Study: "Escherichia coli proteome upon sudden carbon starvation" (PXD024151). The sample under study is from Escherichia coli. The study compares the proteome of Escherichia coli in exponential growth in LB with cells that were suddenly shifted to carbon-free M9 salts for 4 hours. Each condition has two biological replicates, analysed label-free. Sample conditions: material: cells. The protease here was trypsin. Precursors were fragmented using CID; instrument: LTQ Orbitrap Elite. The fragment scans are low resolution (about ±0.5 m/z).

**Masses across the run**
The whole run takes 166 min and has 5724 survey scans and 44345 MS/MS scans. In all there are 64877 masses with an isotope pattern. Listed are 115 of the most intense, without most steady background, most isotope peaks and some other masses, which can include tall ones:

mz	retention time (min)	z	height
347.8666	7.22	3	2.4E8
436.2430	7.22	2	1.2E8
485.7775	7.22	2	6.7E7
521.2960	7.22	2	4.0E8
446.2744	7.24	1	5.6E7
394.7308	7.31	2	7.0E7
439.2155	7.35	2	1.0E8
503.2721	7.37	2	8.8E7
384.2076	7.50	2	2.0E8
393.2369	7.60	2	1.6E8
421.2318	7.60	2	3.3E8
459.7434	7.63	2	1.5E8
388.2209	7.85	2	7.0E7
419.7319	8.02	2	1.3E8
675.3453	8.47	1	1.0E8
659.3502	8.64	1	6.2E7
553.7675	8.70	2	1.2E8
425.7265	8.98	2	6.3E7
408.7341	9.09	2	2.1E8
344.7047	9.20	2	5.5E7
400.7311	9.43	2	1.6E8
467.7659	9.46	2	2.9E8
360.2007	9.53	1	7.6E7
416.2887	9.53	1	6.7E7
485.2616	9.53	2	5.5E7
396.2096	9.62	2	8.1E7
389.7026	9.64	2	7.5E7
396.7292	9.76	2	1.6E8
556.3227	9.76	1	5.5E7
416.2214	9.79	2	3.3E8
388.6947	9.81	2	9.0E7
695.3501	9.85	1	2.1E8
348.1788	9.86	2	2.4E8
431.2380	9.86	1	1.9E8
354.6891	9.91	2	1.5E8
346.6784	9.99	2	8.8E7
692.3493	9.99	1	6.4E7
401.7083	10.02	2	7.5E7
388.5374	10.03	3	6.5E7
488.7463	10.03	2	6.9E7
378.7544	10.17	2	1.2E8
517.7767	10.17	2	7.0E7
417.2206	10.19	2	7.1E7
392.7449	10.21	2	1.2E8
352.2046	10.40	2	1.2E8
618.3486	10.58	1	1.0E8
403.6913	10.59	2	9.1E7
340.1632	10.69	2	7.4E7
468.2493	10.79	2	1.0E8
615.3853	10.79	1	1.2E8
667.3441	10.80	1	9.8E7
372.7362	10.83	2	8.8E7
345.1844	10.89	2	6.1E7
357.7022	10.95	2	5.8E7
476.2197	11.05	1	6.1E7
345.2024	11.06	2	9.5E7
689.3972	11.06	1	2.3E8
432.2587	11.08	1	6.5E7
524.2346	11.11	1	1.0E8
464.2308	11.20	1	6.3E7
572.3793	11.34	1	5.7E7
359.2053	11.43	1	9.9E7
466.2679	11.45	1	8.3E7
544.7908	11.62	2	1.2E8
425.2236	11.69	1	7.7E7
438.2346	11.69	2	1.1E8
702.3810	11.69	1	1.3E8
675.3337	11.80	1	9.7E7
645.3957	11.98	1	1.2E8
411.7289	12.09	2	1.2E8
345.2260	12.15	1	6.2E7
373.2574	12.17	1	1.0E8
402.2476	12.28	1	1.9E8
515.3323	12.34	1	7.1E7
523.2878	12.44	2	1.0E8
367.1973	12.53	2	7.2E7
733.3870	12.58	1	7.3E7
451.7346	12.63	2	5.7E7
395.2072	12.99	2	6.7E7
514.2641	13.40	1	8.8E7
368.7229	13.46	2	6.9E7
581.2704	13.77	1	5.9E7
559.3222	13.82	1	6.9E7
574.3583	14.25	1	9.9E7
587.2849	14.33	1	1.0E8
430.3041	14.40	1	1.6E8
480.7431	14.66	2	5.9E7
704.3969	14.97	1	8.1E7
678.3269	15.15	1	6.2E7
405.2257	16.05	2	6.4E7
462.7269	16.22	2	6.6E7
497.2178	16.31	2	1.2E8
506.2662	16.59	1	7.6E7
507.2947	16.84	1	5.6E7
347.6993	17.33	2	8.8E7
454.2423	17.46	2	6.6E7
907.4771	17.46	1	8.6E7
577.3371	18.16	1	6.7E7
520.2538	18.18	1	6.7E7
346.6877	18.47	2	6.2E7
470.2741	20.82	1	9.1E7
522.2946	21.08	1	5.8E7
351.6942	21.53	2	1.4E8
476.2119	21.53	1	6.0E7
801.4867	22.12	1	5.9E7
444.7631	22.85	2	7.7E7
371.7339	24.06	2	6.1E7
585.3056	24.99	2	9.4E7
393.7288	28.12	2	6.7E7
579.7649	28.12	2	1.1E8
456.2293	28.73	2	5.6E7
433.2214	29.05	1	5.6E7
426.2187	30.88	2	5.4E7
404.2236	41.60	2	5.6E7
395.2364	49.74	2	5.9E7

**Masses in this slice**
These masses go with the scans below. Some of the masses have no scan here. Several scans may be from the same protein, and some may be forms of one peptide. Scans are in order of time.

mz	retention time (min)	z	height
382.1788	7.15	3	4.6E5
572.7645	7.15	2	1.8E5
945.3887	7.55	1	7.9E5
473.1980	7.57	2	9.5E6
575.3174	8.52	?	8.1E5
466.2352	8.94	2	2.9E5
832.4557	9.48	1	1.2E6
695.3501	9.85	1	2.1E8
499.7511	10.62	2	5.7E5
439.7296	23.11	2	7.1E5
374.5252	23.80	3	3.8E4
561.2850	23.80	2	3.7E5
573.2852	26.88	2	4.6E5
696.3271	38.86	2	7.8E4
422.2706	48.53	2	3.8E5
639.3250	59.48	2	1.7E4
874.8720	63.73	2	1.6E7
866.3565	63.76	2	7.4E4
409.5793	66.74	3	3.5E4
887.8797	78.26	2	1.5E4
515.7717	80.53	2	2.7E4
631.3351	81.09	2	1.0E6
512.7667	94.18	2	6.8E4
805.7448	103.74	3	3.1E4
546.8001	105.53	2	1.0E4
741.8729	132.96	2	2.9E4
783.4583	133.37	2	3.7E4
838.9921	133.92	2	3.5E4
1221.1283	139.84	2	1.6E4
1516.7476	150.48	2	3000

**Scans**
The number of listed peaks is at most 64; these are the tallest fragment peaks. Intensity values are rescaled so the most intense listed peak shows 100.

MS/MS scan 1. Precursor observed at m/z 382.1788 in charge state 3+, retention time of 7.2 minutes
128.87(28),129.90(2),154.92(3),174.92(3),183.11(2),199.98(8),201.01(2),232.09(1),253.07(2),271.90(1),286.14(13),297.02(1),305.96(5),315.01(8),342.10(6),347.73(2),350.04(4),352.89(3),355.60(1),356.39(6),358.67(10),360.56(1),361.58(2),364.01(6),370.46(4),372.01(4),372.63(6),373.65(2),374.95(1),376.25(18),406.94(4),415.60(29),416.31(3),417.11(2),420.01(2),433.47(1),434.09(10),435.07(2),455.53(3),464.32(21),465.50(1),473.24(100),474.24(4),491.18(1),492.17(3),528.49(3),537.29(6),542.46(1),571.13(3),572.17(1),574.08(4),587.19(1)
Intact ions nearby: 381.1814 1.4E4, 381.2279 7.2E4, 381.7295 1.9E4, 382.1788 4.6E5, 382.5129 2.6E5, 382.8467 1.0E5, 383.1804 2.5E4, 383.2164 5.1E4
Peptide: AKDSGDHQMR - confident, 99%
Annotated peaks: 174.92 (y1) | 305.96 (y2) | 434.09 (y3) | 571.13 (y4) | 286.14 (y4++) | 372.01 (y6++) | 415.60 (y7++) | 473.24 (y8++) | 537.29 (y9++) | 358.67 (y9+++) | 199.98 (b2) | 315.01 (b3) | 574.08 (b6) | 420.01 (b8++) | 376.25 (precursor-H2O+++) | 435.07 (y3 isotope) | 572.17 (y4 isotope)

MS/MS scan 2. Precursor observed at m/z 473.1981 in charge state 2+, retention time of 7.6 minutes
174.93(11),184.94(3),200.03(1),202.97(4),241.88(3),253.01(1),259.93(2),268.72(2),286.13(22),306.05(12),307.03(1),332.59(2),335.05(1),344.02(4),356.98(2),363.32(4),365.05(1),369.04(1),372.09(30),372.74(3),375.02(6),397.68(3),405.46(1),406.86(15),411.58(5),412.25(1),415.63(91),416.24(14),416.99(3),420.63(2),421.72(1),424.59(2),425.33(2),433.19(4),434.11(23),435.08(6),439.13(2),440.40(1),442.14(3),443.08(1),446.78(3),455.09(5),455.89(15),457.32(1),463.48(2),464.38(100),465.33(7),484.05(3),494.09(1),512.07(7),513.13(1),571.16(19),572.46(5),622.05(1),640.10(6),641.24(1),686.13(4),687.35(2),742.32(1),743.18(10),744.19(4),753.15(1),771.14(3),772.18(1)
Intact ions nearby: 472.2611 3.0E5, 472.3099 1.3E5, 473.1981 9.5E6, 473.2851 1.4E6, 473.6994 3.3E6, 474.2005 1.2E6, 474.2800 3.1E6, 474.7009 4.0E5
Relative to scan 1, this peptide measures about 199.13 Da lighter. Shared peaks include that scan's y2, y3, y4, y4++, y6++ and y7++. Shifted by that mass: scan 1's b6 to 375.02 (b4 here).
Peptide: DSGDHQMR - confident, 99%
Annotated peaks: 306.05 (y2) | 434.11 (y3) | 571.16 (y4) | 286.13 (y4++) | 686.13 (y5) | 743.18 (y6) | 372.09 (y6++) | 415.63 (y7++) | 202.97 (b2) | 375.02 (b4) | 512.07 (b5) | 640.10 (b6) | 771.14 (b7) | 406.86 (y7-H2O++) | 184.94 (b2-H2O) | 241.88 (b3-H2O) | 484.05 (a5) | 174.93 (a2 or y1) | 464.38 (precursor-H2O++) | 435.08 (y3 isotope) | 513.13 (b5 isotope) | 641.24 (b6 isotope) | 744.19 (y6 isotope) | 772.18 (b7 isotope)

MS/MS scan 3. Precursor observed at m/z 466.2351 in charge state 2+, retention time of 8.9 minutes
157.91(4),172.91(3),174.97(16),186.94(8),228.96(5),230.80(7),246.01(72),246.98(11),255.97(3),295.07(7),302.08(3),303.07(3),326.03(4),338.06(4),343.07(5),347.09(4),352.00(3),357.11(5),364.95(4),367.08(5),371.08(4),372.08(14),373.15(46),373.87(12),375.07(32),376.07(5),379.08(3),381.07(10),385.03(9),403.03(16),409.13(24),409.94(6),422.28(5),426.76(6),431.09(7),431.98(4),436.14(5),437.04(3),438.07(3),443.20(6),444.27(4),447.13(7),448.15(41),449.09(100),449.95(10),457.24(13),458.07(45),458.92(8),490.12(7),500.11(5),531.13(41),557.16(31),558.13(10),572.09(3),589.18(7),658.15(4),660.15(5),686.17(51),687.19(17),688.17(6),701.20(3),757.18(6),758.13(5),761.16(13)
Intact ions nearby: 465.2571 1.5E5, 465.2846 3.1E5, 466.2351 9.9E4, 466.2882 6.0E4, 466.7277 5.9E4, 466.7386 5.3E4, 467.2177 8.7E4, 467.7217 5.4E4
Peptide: ADRVDEAR - confident, 99%
Annotated peaks: 174.97 (y1) | 246.01 (y2) | 375.07 (y3) | 490.12 (y4) | 589.18 (y5) | 373.15 (y6++) | 186.94 (b2) | 343.07 (b3) | 557.16 (b5) | 686.17 (b6) | 757.18 (b7) | 357.11 (y3-H2O) | 326.03 (b3-NH3) | 658.15 (a6) | 457.24 (precursor-H2O++) | 458.07 (precursor-NH3++) | 376.07 (y3 isotope) | 558.13 (b5 isotope) | 687.19 (b6 isotope)

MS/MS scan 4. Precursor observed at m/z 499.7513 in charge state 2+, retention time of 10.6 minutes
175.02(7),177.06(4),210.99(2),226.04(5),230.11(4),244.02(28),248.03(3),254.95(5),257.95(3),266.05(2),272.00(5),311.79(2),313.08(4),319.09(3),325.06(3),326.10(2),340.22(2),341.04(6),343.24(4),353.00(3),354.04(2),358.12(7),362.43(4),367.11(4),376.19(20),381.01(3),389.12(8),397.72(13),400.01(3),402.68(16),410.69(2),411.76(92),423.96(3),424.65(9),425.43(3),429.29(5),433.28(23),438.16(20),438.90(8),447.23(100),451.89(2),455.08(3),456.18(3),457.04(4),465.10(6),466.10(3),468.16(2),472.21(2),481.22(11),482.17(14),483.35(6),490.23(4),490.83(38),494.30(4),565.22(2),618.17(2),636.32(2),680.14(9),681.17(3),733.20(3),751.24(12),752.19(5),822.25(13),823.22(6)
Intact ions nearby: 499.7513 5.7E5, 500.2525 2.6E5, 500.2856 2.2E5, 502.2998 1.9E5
Peptide: HKDLGEAAAS - confident, 99%
Annotated peaks: 177.06 (y2) | 319.09 (y4) | 618.17 (y7) | 266.05 (b2) | 381.01 (b3) | 680.14 (b6) | 751.24 (b7) | 376.19 (b7++) | 822.25 (b8) | 411.76 (b8++) | 447.23 (b9++) | 353.00 (a3) | 490.83 (precursor-H2O++) | 681.17 (b6 isotope) | 752.19 (b7 isotope) | 823.22 (b8 isotope)

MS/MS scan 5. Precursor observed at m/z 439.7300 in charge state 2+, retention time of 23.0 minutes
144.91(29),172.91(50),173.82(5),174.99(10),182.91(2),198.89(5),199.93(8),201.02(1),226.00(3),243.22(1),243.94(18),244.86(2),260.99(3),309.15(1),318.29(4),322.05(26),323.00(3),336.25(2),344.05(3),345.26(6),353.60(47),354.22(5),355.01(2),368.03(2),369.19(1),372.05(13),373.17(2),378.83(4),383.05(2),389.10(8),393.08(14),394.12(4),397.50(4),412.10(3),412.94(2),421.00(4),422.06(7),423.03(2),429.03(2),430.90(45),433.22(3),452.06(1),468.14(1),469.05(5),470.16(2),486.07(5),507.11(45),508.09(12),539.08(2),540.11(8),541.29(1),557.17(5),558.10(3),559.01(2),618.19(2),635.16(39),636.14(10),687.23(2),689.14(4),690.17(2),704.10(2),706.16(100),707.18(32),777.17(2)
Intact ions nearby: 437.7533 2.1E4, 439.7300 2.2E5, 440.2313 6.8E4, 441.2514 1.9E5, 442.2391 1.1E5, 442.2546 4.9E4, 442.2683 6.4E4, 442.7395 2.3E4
Peptide: TAAQNAFR - confident, 99%
Annotated peaks: 174.99 (y1) | 322.05 (y2) | 393.08 (y3) | 507.11 (y4) | 635.16 (y5) | 706.16 (y6) | 353.60 (y6++) | 777.17 (y7) | 389.10 (y7++) | 172.91 (b2) | 243.94 (b3) | 372.05 (b4) | 486.07 (b5) | 557.17 (b6) | 704.10 (b7) | 689.14 (y6-NH3) | 226.00 (b3-H2O) | 469.05 (b5-NH3) | 540.11 (b6-NH3) | 687.23 (b7-NH3) | 144.91 (a2) | 344.05 (a4) | 430.90 (precursor-H2O++) | 373.17 (b4 isotope) | 394.12 (y3 isotope) | 470.16 (b5-NH3 isotope) | 508.09 (y4 isotope) | 541.29 (b6-NH3 isotope) | 636.14 (y5 isotope) | 690.17 (y6-NH3 isotope) | 707.18 (y6 isotope)

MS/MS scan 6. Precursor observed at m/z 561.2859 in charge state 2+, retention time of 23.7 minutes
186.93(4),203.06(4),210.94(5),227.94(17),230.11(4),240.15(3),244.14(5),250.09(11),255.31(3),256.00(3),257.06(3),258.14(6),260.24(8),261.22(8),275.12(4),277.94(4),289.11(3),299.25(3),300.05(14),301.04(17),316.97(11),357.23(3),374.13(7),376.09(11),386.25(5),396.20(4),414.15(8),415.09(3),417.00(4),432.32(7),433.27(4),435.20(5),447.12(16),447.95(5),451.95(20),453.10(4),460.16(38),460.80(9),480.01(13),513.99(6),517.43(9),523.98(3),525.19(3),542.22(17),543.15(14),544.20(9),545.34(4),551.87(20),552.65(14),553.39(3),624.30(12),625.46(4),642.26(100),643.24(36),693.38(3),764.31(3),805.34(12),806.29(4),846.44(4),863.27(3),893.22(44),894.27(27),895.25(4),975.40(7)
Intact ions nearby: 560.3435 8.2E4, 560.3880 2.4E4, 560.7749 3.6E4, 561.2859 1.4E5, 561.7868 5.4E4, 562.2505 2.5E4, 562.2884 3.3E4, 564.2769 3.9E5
Peptide: SDNYPLREK - confident, 99%
Annotated peaks: 432.32 (y3) | 642.26 (y5) | 805.34 (y6) | 460.16 (y7++) | 203.06 (b2) | 316.97 (b3) | 480.01 (b4) | 846.44 (b7) | 975.40 (b8) | 414.15 (y3-H2O) | 624.30 (y5-H2O) | 300.05 (b3-NH3) | 289.11 (a3) | 625.46 (y5-H2O isotope) | 643.24 (y5 isotope) | 806.29 (y6 isotope)

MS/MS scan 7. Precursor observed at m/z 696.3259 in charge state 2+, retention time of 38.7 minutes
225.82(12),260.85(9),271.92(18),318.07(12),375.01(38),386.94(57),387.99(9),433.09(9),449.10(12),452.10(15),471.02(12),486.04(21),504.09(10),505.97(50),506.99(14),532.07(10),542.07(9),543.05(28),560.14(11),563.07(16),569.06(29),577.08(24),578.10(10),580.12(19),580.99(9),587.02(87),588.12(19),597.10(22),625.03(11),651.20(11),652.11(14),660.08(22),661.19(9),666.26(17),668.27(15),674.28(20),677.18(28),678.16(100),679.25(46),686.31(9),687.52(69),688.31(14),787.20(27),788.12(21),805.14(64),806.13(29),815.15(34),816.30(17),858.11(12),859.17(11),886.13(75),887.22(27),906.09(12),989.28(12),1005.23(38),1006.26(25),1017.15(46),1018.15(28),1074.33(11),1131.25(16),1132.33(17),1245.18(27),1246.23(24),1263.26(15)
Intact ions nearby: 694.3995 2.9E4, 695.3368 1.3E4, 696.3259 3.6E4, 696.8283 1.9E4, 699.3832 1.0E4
Peptide: RDDVTPMAMGGNK - confident, 99%
Annotated peaks: 260.85 (y2) | 318.07 (y3) | 375.01 (y4) | 505.97 (y5) | 577.08 (y6) | 805.14 (y8) | 906.09 (y9) | 1005.23 (y10) | 271.92 (b2) | 386.94 (b3) | 486.04 (b4) | 587.02 (b5) | 815.15 (b7) | 886.13 (b8) | 1017.15 (b9) | 1074.33 (b10) | 1131.25 (b11) | 1245.18 (b12) | 569.06 (b5-H2O) | 687.52 (precursor-H2O++) | 387.99 (b3 isotope) | 506.99 (y5 isotope) | 578.10 (y6 isotope) | 588.12 (b5 isotope) | 806.13 (y8 isotope) | 816.30 (b7 isotope) | 887.22 (b8 isotope) | 1006.26 (y10 isotope) | 1018.15 (b9 isotope) | 1246.23 (b12 isotope)

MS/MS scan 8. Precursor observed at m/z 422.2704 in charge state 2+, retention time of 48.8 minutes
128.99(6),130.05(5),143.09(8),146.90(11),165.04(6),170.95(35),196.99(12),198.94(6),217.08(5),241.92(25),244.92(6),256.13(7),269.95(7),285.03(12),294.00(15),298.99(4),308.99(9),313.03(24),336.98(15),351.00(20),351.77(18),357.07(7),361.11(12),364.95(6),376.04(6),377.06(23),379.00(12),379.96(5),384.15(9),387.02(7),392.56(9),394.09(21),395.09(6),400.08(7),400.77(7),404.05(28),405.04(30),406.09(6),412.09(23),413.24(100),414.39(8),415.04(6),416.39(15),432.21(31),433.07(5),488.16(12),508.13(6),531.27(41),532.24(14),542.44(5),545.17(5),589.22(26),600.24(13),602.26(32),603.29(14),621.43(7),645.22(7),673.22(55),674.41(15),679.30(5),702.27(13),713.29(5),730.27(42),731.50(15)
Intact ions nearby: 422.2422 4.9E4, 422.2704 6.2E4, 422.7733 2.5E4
Peptide: LGAAVATLK - confident, 99%
Annotated peaks: 146.90 (y1) | 361.11 (y3) | 432.21 (y4) | 531.27 (y5) | 602.26 (y6) | 673.22 (y7) | 730.27 (y8) | 170.95 (b2) | 241.92 (b3) | 313.03 (b4) | 412.09 (b5) | 128.99 (y1-H2O) | 415.04 (y4-NH3) | 713.29 (y8-NH3) | 394.09 (b5-H2O) | 679.30 (b8-H2O) | 143.09 (a2) | 285.03 (a4) | 384.15 (a5) | 413.24 (precursor-H2O++) | 395.09 (b5-H2O isotope) | 433.07 (y4 isotope) | 532.24 (y5 isotope) | 603.29 (y6 isotope) | 674.41 (y7 isotope)

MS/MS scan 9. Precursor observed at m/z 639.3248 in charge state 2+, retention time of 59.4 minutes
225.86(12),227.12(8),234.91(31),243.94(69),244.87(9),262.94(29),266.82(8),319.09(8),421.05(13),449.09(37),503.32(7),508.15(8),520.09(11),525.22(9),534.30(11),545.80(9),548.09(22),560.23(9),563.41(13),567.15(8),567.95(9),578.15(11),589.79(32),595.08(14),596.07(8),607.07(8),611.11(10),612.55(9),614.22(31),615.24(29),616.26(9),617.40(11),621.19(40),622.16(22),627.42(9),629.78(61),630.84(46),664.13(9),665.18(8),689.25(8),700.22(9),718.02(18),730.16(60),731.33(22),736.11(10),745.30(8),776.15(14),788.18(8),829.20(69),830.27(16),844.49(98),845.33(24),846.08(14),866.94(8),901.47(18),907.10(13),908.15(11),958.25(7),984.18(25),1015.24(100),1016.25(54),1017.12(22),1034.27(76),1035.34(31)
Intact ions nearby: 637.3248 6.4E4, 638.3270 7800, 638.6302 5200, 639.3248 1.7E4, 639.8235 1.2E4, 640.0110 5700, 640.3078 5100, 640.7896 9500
Peptide: VYGEVDSNGIPK - confident, 99%
Annotated peaks: 243.94 (y2) | 730.16 (y7) | 829.20 (y8) | 958.25 (y9) | 1015.24 (y10) | 508.15 (y10++) | 589.79 (y11++) | 262.94 (b2) | 449.09 (b4) | 548.09 (b5) | 1034.27 (b10) | 234.91 (a2) | 421.05 (a4) | 520.09 (a5) | 731.33 (y7 isotope) | 830.27 (y8 isotope) | 1016.25 (y10 isotope) | 1035.34 (b10 isotope)

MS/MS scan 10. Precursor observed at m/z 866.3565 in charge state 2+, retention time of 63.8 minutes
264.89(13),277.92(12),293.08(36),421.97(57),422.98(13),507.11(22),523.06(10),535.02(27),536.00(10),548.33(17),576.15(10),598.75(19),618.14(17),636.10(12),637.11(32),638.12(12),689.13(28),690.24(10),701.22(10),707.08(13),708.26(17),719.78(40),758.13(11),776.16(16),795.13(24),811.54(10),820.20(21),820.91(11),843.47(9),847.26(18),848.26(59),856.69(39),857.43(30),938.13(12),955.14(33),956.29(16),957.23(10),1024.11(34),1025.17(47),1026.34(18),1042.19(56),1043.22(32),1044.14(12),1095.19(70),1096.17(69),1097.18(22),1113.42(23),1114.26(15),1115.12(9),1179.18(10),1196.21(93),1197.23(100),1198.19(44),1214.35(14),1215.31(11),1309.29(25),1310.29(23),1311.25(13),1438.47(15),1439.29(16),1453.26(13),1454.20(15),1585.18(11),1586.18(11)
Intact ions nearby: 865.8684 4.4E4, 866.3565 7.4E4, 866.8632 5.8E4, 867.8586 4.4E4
Peptide: no reliable match

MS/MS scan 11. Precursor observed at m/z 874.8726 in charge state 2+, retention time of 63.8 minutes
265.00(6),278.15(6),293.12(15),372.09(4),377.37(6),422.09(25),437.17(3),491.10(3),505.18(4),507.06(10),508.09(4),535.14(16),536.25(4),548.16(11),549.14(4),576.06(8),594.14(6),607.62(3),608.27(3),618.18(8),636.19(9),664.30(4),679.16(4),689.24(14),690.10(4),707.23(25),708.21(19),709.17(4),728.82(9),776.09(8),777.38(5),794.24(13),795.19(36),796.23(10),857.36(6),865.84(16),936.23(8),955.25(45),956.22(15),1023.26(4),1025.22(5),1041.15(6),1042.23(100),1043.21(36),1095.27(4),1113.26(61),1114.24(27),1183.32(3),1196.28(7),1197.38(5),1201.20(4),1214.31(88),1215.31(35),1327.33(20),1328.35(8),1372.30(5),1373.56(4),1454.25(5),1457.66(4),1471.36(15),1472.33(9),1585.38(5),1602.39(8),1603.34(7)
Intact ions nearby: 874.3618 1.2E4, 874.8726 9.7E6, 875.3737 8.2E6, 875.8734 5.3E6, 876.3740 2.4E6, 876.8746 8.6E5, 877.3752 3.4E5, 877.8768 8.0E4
Peptide: YEEITASC[+57.0215]SC[+57.0215]GNVMK - confident, 99%
Annotated peaks: 278.15 (y2) | 491.10 (y4) | 548.16 (y5) | 708.21 (y6) | 795.19 (y7) | 955.25 (y8) | 1042.23 (y9) | 1113.26 (y10) | 1214.31 (y11) | 607.62 (y11++) | 1327.33 (y12) | 664.30 (y12++) | 728.82 (y13++) | 293.12 (b2) | 422.09 (b3) | 535.14 (b4) | 636.19 (b5) | 707.23 (b6) | 794.24 (b7) | 1041.15 (b9) | 1201.20 (b10) | 1372.30 (b12) | 1471.36 (b13) | 1602.39 (b14) | 1025.22 (y9-NH3) | 1095.27 (y10-H2O) | 1196.28 (y11-H2O) | 618.18 (b5-H2O) | 689.24 (b6-H2O) | 776.09 (b7-H2O) | 936.23 (b8-H2O) | 1023.26 (b9-H2O) | 1183.32 (b10-H2O) | 265.00 (a2) | 507.06 (a4) | 608.27 (a5) | 679.16 (a6) | 865.84 (precursor-H2O++) | 536.25 (b4 isotope) | 549.14 (y5 isotope) | 709.17 (y6 isotope) | 796.23 (y7 isotope) | 956.22 (y8 isotope) | 1043.21 (y9 isotope) | 1114.24 (y10 isotope) | 1215.31 (y11 isotope) | 1328.35 (y12 isotope) | 1472.33 (b13 isotope) | 1603.34 (b14 isotope)

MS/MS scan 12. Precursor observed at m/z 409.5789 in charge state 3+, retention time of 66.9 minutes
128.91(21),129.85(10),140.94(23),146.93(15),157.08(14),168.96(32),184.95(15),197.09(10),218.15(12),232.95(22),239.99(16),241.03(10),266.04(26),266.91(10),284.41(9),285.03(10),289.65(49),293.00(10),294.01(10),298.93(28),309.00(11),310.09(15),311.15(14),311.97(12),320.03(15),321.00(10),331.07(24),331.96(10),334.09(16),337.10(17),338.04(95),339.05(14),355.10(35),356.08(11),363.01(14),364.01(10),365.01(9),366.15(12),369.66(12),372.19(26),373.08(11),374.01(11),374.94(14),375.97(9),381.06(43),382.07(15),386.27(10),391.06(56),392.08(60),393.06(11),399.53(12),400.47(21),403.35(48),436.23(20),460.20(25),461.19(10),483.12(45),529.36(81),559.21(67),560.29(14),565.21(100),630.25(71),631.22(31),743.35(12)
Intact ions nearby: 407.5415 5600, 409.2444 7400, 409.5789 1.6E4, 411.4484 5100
Peptide: PAADKLAVELAK via the M+1 peak - probable, 90%; RVINNAVEALK - unlikely, 5%
The fragments do not clearly separate these candidates.
Annotated peaks (best match): 146.93 (y1) | 218.15 (y2) | 331.07 (y3) | 460.20 (y4) | 559.21 (y5) | 630.25 (y6) | 743.35 (y7) | 372.19 (y7++) | 436.23 (y8++) | 529.36 (y10++) | 565.21 (y11++) | 168.96 (b2) | 239.99 (b3) | 355.10 (b4) | 483.12 (b5) | 334.09 (b7++) | 289.65 (b6-H2O++) | 140.94 (a2) | 403.35 (precursor-H2O+++) | 356.08 (b4 isotope) | 461.19 (y4 isotope) | 560.29 (y5 isotope) | 631.22 (y6 isotope)

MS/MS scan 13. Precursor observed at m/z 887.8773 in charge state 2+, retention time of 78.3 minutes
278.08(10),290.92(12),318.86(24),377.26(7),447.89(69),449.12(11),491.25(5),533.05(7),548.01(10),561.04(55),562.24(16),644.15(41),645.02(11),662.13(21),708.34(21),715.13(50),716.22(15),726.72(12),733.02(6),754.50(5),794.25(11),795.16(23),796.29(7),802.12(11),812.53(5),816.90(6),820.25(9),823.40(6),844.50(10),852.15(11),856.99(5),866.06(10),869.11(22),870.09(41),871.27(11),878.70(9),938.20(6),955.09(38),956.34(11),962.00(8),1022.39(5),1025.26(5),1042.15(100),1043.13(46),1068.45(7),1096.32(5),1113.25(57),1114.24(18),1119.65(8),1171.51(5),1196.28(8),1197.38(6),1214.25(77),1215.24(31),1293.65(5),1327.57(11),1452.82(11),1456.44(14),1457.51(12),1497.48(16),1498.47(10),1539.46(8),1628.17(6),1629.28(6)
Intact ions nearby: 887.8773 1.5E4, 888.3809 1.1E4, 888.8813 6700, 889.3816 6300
Relative to scan 11, the neutral mass is about 26.01 Da heavier. Shared peaks include that scan's y5, y6, y7, y8, y9, y10, y11 and y12. Moved by the same mass: that scan's b2 to 318.86, b3 to 447.89, b4 to 561.04, b5 to 662.13, b6 to 733.02.
Peptide: [+26.0157]-YEEITASC[+57.0215]SC[+57.0215]GNVMK - probable, 90%
Annotated peaks: 278.08 (y2) | 377.26 (y3) | 491.25 (y4) | 548.01 (y5) | 708.34 (y6) | 795.16 (y7) | 955.09 (y8) | 1042.15 (y9) | 1113.25 (y10) | 1214.25 (y11) | 1327.57 (y12) | 1456.44 (y13) | 318.86 (b2) | 447.89 (b3) | 561.04 (b4) | 662.13 (b5) | 733.02 (b6) | 820.25 (b7) | 1497.48 (b13) | 938.20 (y8-NH3) | 1025.26 (y9-NH3) | 1096.32 (y10-NH3) | 1196.28 (y11-H2O) | 644.15 (b5-H2O) | 715.13 (b6-H2O) | 802.12 (b7-H2O) | 290.92 (a2) | 533.05 (a4) | 878.70 (precursor-H2O++) | 562.24 (b4 isotope) | 645.02 (b5-H2O isotope) | 716.22 (b6-H2O isotope) | 796.29 (y7 isotope) | 1043.13 (y9 isotope) | 1114.24 (y10 isotope) | 1215.24 (y11 isotope) | 1457.51 (y13 isotope) | 1498.47 (b13 isotope)

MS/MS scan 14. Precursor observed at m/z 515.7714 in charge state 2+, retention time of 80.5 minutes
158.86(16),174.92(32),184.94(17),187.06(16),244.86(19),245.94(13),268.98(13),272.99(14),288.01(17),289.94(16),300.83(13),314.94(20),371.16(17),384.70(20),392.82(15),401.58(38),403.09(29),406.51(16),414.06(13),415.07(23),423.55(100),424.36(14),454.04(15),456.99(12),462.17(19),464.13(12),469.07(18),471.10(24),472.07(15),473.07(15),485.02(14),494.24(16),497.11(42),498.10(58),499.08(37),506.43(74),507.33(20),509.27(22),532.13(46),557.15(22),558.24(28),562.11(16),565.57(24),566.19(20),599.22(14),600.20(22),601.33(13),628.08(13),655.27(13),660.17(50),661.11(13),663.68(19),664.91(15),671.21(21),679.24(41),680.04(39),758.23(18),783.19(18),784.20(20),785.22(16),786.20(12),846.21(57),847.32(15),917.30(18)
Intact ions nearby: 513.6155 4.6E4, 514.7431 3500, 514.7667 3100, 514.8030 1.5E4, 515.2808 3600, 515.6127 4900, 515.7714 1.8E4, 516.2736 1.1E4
Peptide: IAWQEIDR - confident, 99%
Annotated peaks: 174.92 (y1) | 289.94 (y2) | 403.09 (y3) | 532.13 (y4) | 660.17 (y5) | 846.21 (y6) | 423.55 (y6++) | 917.30 (y7) | 184.94 (b2) | 371.16 (b3) | 628.08 (b5) | 272.99 (y2-NH3) | 506.43 (precursor-H2O++) | 158.86 (immonium W) | 661.11 (y5 isotope) | 847.32 (y6 isotope)

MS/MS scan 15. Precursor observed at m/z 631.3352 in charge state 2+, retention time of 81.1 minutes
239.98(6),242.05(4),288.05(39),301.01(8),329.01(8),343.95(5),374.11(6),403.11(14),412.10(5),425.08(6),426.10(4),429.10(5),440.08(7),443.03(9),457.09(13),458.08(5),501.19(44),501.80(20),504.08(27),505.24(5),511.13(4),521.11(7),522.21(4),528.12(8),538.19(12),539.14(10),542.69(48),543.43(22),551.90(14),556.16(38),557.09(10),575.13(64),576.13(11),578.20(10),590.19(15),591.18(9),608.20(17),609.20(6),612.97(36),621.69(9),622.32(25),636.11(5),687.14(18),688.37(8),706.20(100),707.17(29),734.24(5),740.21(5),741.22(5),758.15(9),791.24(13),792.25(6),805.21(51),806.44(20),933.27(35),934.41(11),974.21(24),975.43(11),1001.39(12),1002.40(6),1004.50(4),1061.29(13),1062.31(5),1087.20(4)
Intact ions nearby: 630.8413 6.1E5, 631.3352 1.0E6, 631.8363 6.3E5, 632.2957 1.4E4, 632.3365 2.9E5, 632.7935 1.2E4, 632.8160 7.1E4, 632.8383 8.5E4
Peptide: LSGAQVMATDLR - confident, 99%
Annotated peaks: 288.05 (y2) | 403.11 (y3) | 504.08 (y4) | 575.13 (y5) | 706.20 (y6) | 805.21 (y7) | 933.27 (y8) | 1061.29 (y10) | 329.01 (b4) | 457.09 (b5) | 556.16 (b6) | 687.14 (b7) | 758.15 (b8) | 974.21 (b10) | 239.98 (b3-H2O) | 440.08 (b5-NH3) | 538.19 (b6-H2O) | 740.21 (b8-H2O) | 301.01 (a4) | 429.10 (a5) | 528.12 (a6) | 622.32 (precursor-H2O++) | 458.08 (b5 isotope) | 505.24 (y4 isotope) | 576.13 (y5 isotope) | 707.17 (y6 isotope) | 934.41 (y8 isotope) | 1062.31 (y10 isotope)

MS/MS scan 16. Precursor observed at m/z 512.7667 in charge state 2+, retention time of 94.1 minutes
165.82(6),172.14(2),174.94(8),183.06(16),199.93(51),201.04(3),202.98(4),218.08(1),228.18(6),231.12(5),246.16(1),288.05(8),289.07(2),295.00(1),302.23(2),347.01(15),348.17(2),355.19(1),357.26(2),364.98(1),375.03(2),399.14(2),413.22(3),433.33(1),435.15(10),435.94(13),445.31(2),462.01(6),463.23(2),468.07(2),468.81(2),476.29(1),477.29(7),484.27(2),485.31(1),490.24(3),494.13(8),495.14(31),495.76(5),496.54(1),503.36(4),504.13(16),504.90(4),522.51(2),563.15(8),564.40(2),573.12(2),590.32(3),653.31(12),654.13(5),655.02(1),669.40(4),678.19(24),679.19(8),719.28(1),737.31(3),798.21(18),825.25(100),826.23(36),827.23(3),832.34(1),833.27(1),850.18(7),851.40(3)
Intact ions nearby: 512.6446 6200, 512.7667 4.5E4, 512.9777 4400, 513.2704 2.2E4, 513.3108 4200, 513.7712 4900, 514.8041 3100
Peptide: AQFDQFLR - confident, 99%
Annotated peaks: 174.94 (y1) | 288.05 (y2) | 435.15 (y3) | 563.15 (y4) | 678.19 (y5) | 825.25 (y6) | 413.22 (y6++) | 477.29 (y7++) | 199.93 (b2) | 347.01 (b3) | 462.01 (b4) | 737.31 (b6) | 850.18 (b7) | 183.06 (b2-NH3) | 679.19 (y5 isotope) | 826.23 (y6 isotope)

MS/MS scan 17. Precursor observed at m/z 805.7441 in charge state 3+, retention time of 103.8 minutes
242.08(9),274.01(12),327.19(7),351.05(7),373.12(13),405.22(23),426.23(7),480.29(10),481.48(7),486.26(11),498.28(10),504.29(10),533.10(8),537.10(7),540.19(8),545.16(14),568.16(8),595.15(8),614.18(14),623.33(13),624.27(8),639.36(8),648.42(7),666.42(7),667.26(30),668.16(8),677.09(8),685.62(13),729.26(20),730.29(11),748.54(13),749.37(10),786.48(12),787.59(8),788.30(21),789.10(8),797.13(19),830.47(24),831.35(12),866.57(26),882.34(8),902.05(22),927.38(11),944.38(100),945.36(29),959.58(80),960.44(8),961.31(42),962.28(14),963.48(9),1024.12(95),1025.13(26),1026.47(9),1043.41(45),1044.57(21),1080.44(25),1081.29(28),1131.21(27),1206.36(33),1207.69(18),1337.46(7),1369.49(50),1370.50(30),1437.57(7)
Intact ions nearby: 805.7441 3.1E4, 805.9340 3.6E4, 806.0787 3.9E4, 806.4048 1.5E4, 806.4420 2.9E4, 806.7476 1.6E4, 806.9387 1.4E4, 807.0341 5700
Peptide: GPTLEDAC[+57.0215]NVLGVKPTDDATTIK - confident, 99%
Annotated peaks: 533.10 (y5) | 648.42 (y6) | 961.31 (y9) | 623.33 (y12++) | 729.26 (y14++) | 786.48 (y15++) | 866.57 (y16++) | 902.05 (y17++) | 959.58 (y18++) | 1024.12 (y19++) | 1080.44 (y20++) | 1131.21 (y21++) | 498.28 (b5) | 944.38 (y9-NH3) | 351.05 (b4-H2O) | 480.29 (b5-H2O) | 666.42 (b7-H2O) | 1437.57 (b14-NH3) | 595.15 (y11++ or b6-H2O) | 945.36 (y9-NH3 isotope) | 962.28 (y9 isotope)

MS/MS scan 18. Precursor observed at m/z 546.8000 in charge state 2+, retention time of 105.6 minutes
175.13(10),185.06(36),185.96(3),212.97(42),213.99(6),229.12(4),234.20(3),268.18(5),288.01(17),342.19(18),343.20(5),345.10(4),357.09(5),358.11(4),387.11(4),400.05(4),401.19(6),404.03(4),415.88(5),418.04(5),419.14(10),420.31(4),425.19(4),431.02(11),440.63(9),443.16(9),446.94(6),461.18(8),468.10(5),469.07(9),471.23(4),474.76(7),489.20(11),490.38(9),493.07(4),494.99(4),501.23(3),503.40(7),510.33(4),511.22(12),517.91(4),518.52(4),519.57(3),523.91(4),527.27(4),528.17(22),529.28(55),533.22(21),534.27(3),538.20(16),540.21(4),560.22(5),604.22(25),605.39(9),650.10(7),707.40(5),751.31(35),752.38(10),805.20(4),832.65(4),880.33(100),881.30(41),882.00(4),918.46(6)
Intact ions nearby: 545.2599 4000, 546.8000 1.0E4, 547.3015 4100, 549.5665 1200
Peptide: IVEFANMIR - confident, 99%
Annotated peaks: 175.13 (y1) | 288.01 (y2) | 419.14 (y3) | 533.22 (y4) | 604.22 (y5) | 751.31 (y6) | 880.33 (y7) | 440.63 (y7++) | 212.97 (b2) | 342.19 (b3) | 489.20 (b4) | 560.22 (b5) | 918.46 (b8) | 401.19 (y3-H2O) | 471.23 (b4-H2O) | 185.06 (a2) | 461.18 (a4) | 420.31 (y3 isotope) | 534.27 (y4 isotope) | 605.39 (y5 isotope) | 752.38 (y6 isotope) | 881.30 (y7 isotope)

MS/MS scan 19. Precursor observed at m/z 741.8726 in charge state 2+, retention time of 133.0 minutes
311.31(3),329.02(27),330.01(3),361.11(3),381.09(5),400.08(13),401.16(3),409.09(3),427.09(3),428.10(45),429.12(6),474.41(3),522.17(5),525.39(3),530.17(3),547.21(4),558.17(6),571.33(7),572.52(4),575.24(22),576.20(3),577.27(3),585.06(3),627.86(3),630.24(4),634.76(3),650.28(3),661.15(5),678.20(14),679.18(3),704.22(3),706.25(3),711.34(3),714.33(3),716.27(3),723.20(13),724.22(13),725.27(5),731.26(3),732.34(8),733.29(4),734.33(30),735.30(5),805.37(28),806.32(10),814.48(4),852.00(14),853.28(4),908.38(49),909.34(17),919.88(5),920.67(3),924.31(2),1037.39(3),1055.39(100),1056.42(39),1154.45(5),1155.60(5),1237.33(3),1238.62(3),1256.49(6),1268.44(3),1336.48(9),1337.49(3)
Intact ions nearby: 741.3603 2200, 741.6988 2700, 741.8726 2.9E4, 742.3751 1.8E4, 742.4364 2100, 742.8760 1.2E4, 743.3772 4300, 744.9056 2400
Peptide: DVNVFCAPYDLVK - confident, 99%
Annotated peaks: 734.33 (y6) | 805.37 (y7) | 908.38 (y8) | 1055.39 (y9) | 1154.45 (y10) | 634.76 (y11++) | 329.02 (b3) | 428.10 (b4) | 575.24 (b5) | 678.20 (b6) | 1237.33 (b11) | 1336.48 (b12) | 716.27 (y6-H2O) | 1037.39 (y9-H2O) | 558.17 (b5-NH3) | 661.15 (b6-NH3) | 731.26 (b7-H2O) | 400.08 (a4) | 547.21 (a5) | 429.12 (b4 isotope) | 576.20 (b5 isotope) | 679.18 (b6 isotope) | 735.30 (y6 isotope) | 806.32 (y7 isotope) | 909.34 (y8 isotope) | 1056.42 (y9 isotope) | 1337.49 (b12 isotope)

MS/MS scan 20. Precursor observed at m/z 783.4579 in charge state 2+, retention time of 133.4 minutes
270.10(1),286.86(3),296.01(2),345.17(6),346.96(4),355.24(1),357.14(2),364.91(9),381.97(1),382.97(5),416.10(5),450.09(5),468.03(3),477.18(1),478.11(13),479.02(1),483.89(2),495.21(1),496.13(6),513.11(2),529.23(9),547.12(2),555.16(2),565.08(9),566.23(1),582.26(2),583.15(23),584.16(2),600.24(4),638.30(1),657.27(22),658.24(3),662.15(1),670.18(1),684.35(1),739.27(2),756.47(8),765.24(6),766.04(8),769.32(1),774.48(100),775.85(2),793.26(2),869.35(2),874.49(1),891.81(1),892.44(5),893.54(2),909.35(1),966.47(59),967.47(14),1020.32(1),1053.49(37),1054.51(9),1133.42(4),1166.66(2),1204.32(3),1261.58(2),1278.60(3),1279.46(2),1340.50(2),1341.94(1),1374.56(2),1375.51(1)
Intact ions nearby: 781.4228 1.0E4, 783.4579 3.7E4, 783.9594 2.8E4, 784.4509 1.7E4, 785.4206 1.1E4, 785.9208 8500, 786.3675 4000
Peptide: QPSSLSPLVQLAGIR - confident, 99%
Annotated peaks: 345.17 (y3) | 416.10 (y4) | 529.23 (y5) | 657.27 (y6) | 756.47 (y7) | 966.47 (y9) | 1053.49 (y10) | 1166.66 (y11) | 513.11 (b5) | 600.24 (b6) | 909.35 (b9) | 1278.60 (b13) | 382.97 (b4-NH3) | 496.13 (b5-NH3) | 582.26 (b6-H2O) | 583.15 (b6-NH3) | 793.26 (b8-NH3) | 892.44 (b9-NH3) | 1133.42 (b11-NH3) | 774.48 (precursor-H2O++) | 584.16 (b6-NH3 isotope) | 658.24 (y6 isotope) | 893.54 (b9-NH3 isotope) | 967.47 (y9 isotope) | 1054.51 (y10 isotope) | 1279.46 (b13 isotope)

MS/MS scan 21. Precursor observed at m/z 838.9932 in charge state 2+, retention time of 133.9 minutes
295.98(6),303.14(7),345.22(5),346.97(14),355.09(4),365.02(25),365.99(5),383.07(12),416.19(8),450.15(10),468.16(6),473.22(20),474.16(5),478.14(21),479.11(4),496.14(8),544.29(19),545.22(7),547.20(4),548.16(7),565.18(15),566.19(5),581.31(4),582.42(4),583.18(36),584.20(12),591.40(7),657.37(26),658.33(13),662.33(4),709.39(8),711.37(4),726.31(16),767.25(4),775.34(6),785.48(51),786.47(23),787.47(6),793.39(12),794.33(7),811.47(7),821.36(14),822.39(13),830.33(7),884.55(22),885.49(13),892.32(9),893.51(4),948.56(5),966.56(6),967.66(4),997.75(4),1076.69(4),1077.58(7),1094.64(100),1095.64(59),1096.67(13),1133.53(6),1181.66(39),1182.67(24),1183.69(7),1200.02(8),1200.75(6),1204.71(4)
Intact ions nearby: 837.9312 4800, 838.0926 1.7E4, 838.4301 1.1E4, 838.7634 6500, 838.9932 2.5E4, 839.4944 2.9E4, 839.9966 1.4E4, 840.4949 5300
Peptide: [-17.0265]-QPSSLSPLVQLAGIRK - confident, 99%
Annotated peaks: 303.14 (y2) | 416.19 (y3) | 473.22 (y4) | 544.29 (y5) | 657.37 (y6) | 785.48 (y7) | 884.55 (y8) | 1094.64 (y10) | 1181.66 (y11) | 591.40 (y11++) | 295.98 (b3) | 383.07 (b4) | 496.14 (b5) | 583.18 (b6) | 793.39 (b8) | 892.32 (b9) | 1133.53 (b11) | 1204.71 (b12) | 1077.58 (y10-NH3) | 365.02 (b4-H2O) | 478.14 (b5-H2O) | 565.18 (b6-H2O) | 662.33 (b7-H2O) | 775.34 (b8-H2O) | 355.09 (a4) | 468.16 (a5) | 474.16 (y4 isotope) | 545.22 (y5 isotope) | 584.20 (b6 isotope) | 658.33 (y6 isotope) | 786.47 (y7 isotope) | 794.33 (b8 isotope) | 885.49 (y8 isotope) | 893.51 (b9 isotope) | 1095.64 (y10 isotope) | 1182.67 (y11 isotope)

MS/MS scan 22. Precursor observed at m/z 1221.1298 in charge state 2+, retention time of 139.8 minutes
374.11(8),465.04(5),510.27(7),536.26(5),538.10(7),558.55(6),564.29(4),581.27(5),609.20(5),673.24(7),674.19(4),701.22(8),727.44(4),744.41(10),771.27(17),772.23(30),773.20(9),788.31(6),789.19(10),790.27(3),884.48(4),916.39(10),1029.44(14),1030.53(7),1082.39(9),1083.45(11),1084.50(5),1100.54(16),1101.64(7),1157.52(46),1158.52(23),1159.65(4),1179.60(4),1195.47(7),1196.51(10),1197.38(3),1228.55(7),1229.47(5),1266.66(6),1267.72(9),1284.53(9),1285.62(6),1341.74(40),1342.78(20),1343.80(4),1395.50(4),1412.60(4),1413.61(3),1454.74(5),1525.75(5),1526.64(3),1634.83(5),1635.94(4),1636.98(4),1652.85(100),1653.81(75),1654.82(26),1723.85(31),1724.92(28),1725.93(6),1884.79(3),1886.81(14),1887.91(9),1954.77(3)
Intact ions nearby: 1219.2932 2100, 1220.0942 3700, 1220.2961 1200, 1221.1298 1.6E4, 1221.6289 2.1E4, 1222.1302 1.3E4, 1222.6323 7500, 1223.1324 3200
Peptide: GNGYYYAPTLLAGALQDDAIVQK - confident, 99%
Annotated peaks: 673.24 (y6) | 788.31 (y7) | 916.39 (y8) | 1029.44 (y9) | 1100.54 (y10) | 1157.52 (y11) | 1228.55 (y12) | 1341.74 (y13) | 1454.74 (y14) | 1652.85 (y16) | 1723.85 (y17) | 1886.81 (y18) | 789.19 (b7) | 1284.53 (b12) | 1412.60 (b14) | 1525.75 (b15) | 1954.77 (b19) | 1634.83 (y16-H2O) | 538.10 (b5-NH3) | 701.22 (b6-NH3) | 772.23 (b7-NH3) | 1082.39 (b10-H2O) | 1195.47 (b11-H2O) | 1196.51 (b11-NH3) | 1266.66 (b12-H2O) | 1395.50 (b14-NH3) | 771.27 (b7-H2O or y7-NH3) | 1083.45 (b10-NH3 or y10-NH3) | 773.20 (b7-NH3 isotope) | 790.27 (b7 isotope) | 1030.53 (y9 isotope) | 1101.64 (y10 isotope) | 1158.52 (y11 isotope) | 1197.38 (b11-NH3 isotope) | 1229.47 (y12 isotope) | 1285.62 (b12 isotope) | 1342.78 (y13 isotope) | 1413.61 (b14 isotope) | 1526.64 (b15 isotope) | 1635.94 (y16-H2O isotope) | 1724.92 (y17 isotope) | 1887.91 (y18 isotope)

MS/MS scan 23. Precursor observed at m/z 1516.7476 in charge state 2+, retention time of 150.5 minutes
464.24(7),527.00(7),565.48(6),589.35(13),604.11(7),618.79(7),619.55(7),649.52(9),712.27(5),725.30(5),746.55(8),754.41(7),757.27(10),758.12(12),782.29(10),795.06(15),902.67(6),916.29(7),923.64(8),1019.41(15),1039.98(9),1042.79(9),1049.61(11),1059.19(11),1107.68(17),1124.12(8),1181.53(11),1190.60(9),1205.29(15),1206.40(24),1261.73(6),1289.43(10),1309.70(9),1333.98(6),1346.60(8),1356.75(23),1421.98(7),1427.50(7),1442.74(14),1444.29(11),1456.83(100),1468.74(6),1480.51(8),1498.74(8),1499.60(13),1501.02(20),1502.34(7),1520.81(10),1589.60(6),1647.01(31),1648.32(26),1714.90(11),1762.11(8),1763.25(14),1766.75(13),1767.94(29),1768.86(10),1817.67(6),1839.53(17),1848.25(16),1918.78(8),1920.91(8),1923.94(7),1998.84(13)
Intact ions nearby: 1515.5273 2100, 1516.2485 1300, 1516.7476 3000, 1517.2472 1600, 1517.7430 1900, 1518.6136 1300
Peptide: unknown

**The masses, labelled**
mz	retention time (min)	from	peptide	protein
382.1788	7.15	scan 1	AKDSGDHQMR	mipA
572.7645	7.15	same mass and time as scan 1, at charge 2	AKDSGDHQMR	mipA
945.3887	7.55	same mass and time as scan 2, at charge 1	DSGDHQMR	mipA
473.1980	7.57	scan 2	DSGDHQMR	mipA
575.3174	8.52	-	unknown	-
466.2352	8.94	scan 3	ADRVDEAR	selB
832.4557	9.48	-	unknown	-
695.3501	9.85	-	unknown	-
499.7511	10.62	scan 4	HKDLGEAAAS	apaH
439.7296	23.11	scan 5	TAAQNAFR	djlA
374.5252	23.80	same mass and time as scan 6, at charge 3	SDNYPLREK	djlA
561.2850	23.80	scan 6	SDNYPLREK	djlA
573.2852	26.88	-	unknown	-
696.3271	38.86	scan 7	RDDVTPMAMGGNK	dcyD
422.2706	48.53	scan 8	LGAAVATLK	patD
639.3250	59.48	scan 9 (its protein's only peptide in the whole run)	VYGEVDSNGIPK	cadB (rests on one peptide)
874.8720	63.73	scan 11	YEEITASC[+57.0215]SC[+57.0215]GNVMK	rpmE
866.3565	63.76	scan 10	unknown	-
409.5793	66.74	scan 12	PAADKLAVELAK via the M+1 peak	fabD
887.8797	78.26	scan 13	[+26.0157]-YEEITASC[+57.0215]SC[+57.0215]GNVMK	rpmE
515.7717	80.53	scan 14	IAWQEIDR	yaiW
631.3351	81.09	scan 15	LSGAQVMATDLR	murA
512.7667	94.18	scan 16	AQFDQFLR	djlA
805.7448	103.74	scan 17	GPTLEDAC[+57.0215]NVLGVKPTDDATTIK	djlA
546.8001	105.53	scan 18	IVEFANMIR	selB
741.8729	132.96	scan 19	DVNVFCAPYDLVK	murA
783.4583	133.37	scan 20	QPSSLSPLVQLAGIR	potA
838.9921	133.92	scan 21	[-17.0265]-QPSSLSPLVQLAGIRK	potA
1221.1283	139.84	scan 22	GNGYYYAPTLLAGALQDDAIVQK	patD
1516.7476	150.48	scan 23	unknown	-

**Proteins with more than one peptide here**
- Scans 1 and 2: 2 peptides of MltA-interacting protein (mipA, P0A908). These scans cover residues 91-100 of its 248 residues.
- Scans 3 and 18: 2 peptides of Selenocysteine-specific elongation factor (selB, P14081). These scans cover residues 114-121 and 550-558 of its 614 residues.
- Scans 5, 6, 16 and 17: 4 peptides of Co-chaperone protein DjlA (djlA, Q7AHS5). These scans cover residues 95-102, 106-114, 166-173 and 200-222 of its 271 residues.
- Scans 8 and 22: 2 peptides of Gamma-aminobutyraldehyde dehydrogenase (patD, P77674). These scans cover residues 300-308 and 355-377 of its 474 residues.
- Scans 15 and 19: 2 peptides of UDP-N-acetylglucosamine 1-carboxyvinyltransferase (murA, P0A749). These scans cover residues 76-88 and 360-371 of its 419 residues.
- Scans 20 and 21: 2 peptides of Spermidine/putrescine import ATP-binding protein PotA (potA, P69876). These scans cover residues 10-25 of its 378 residues.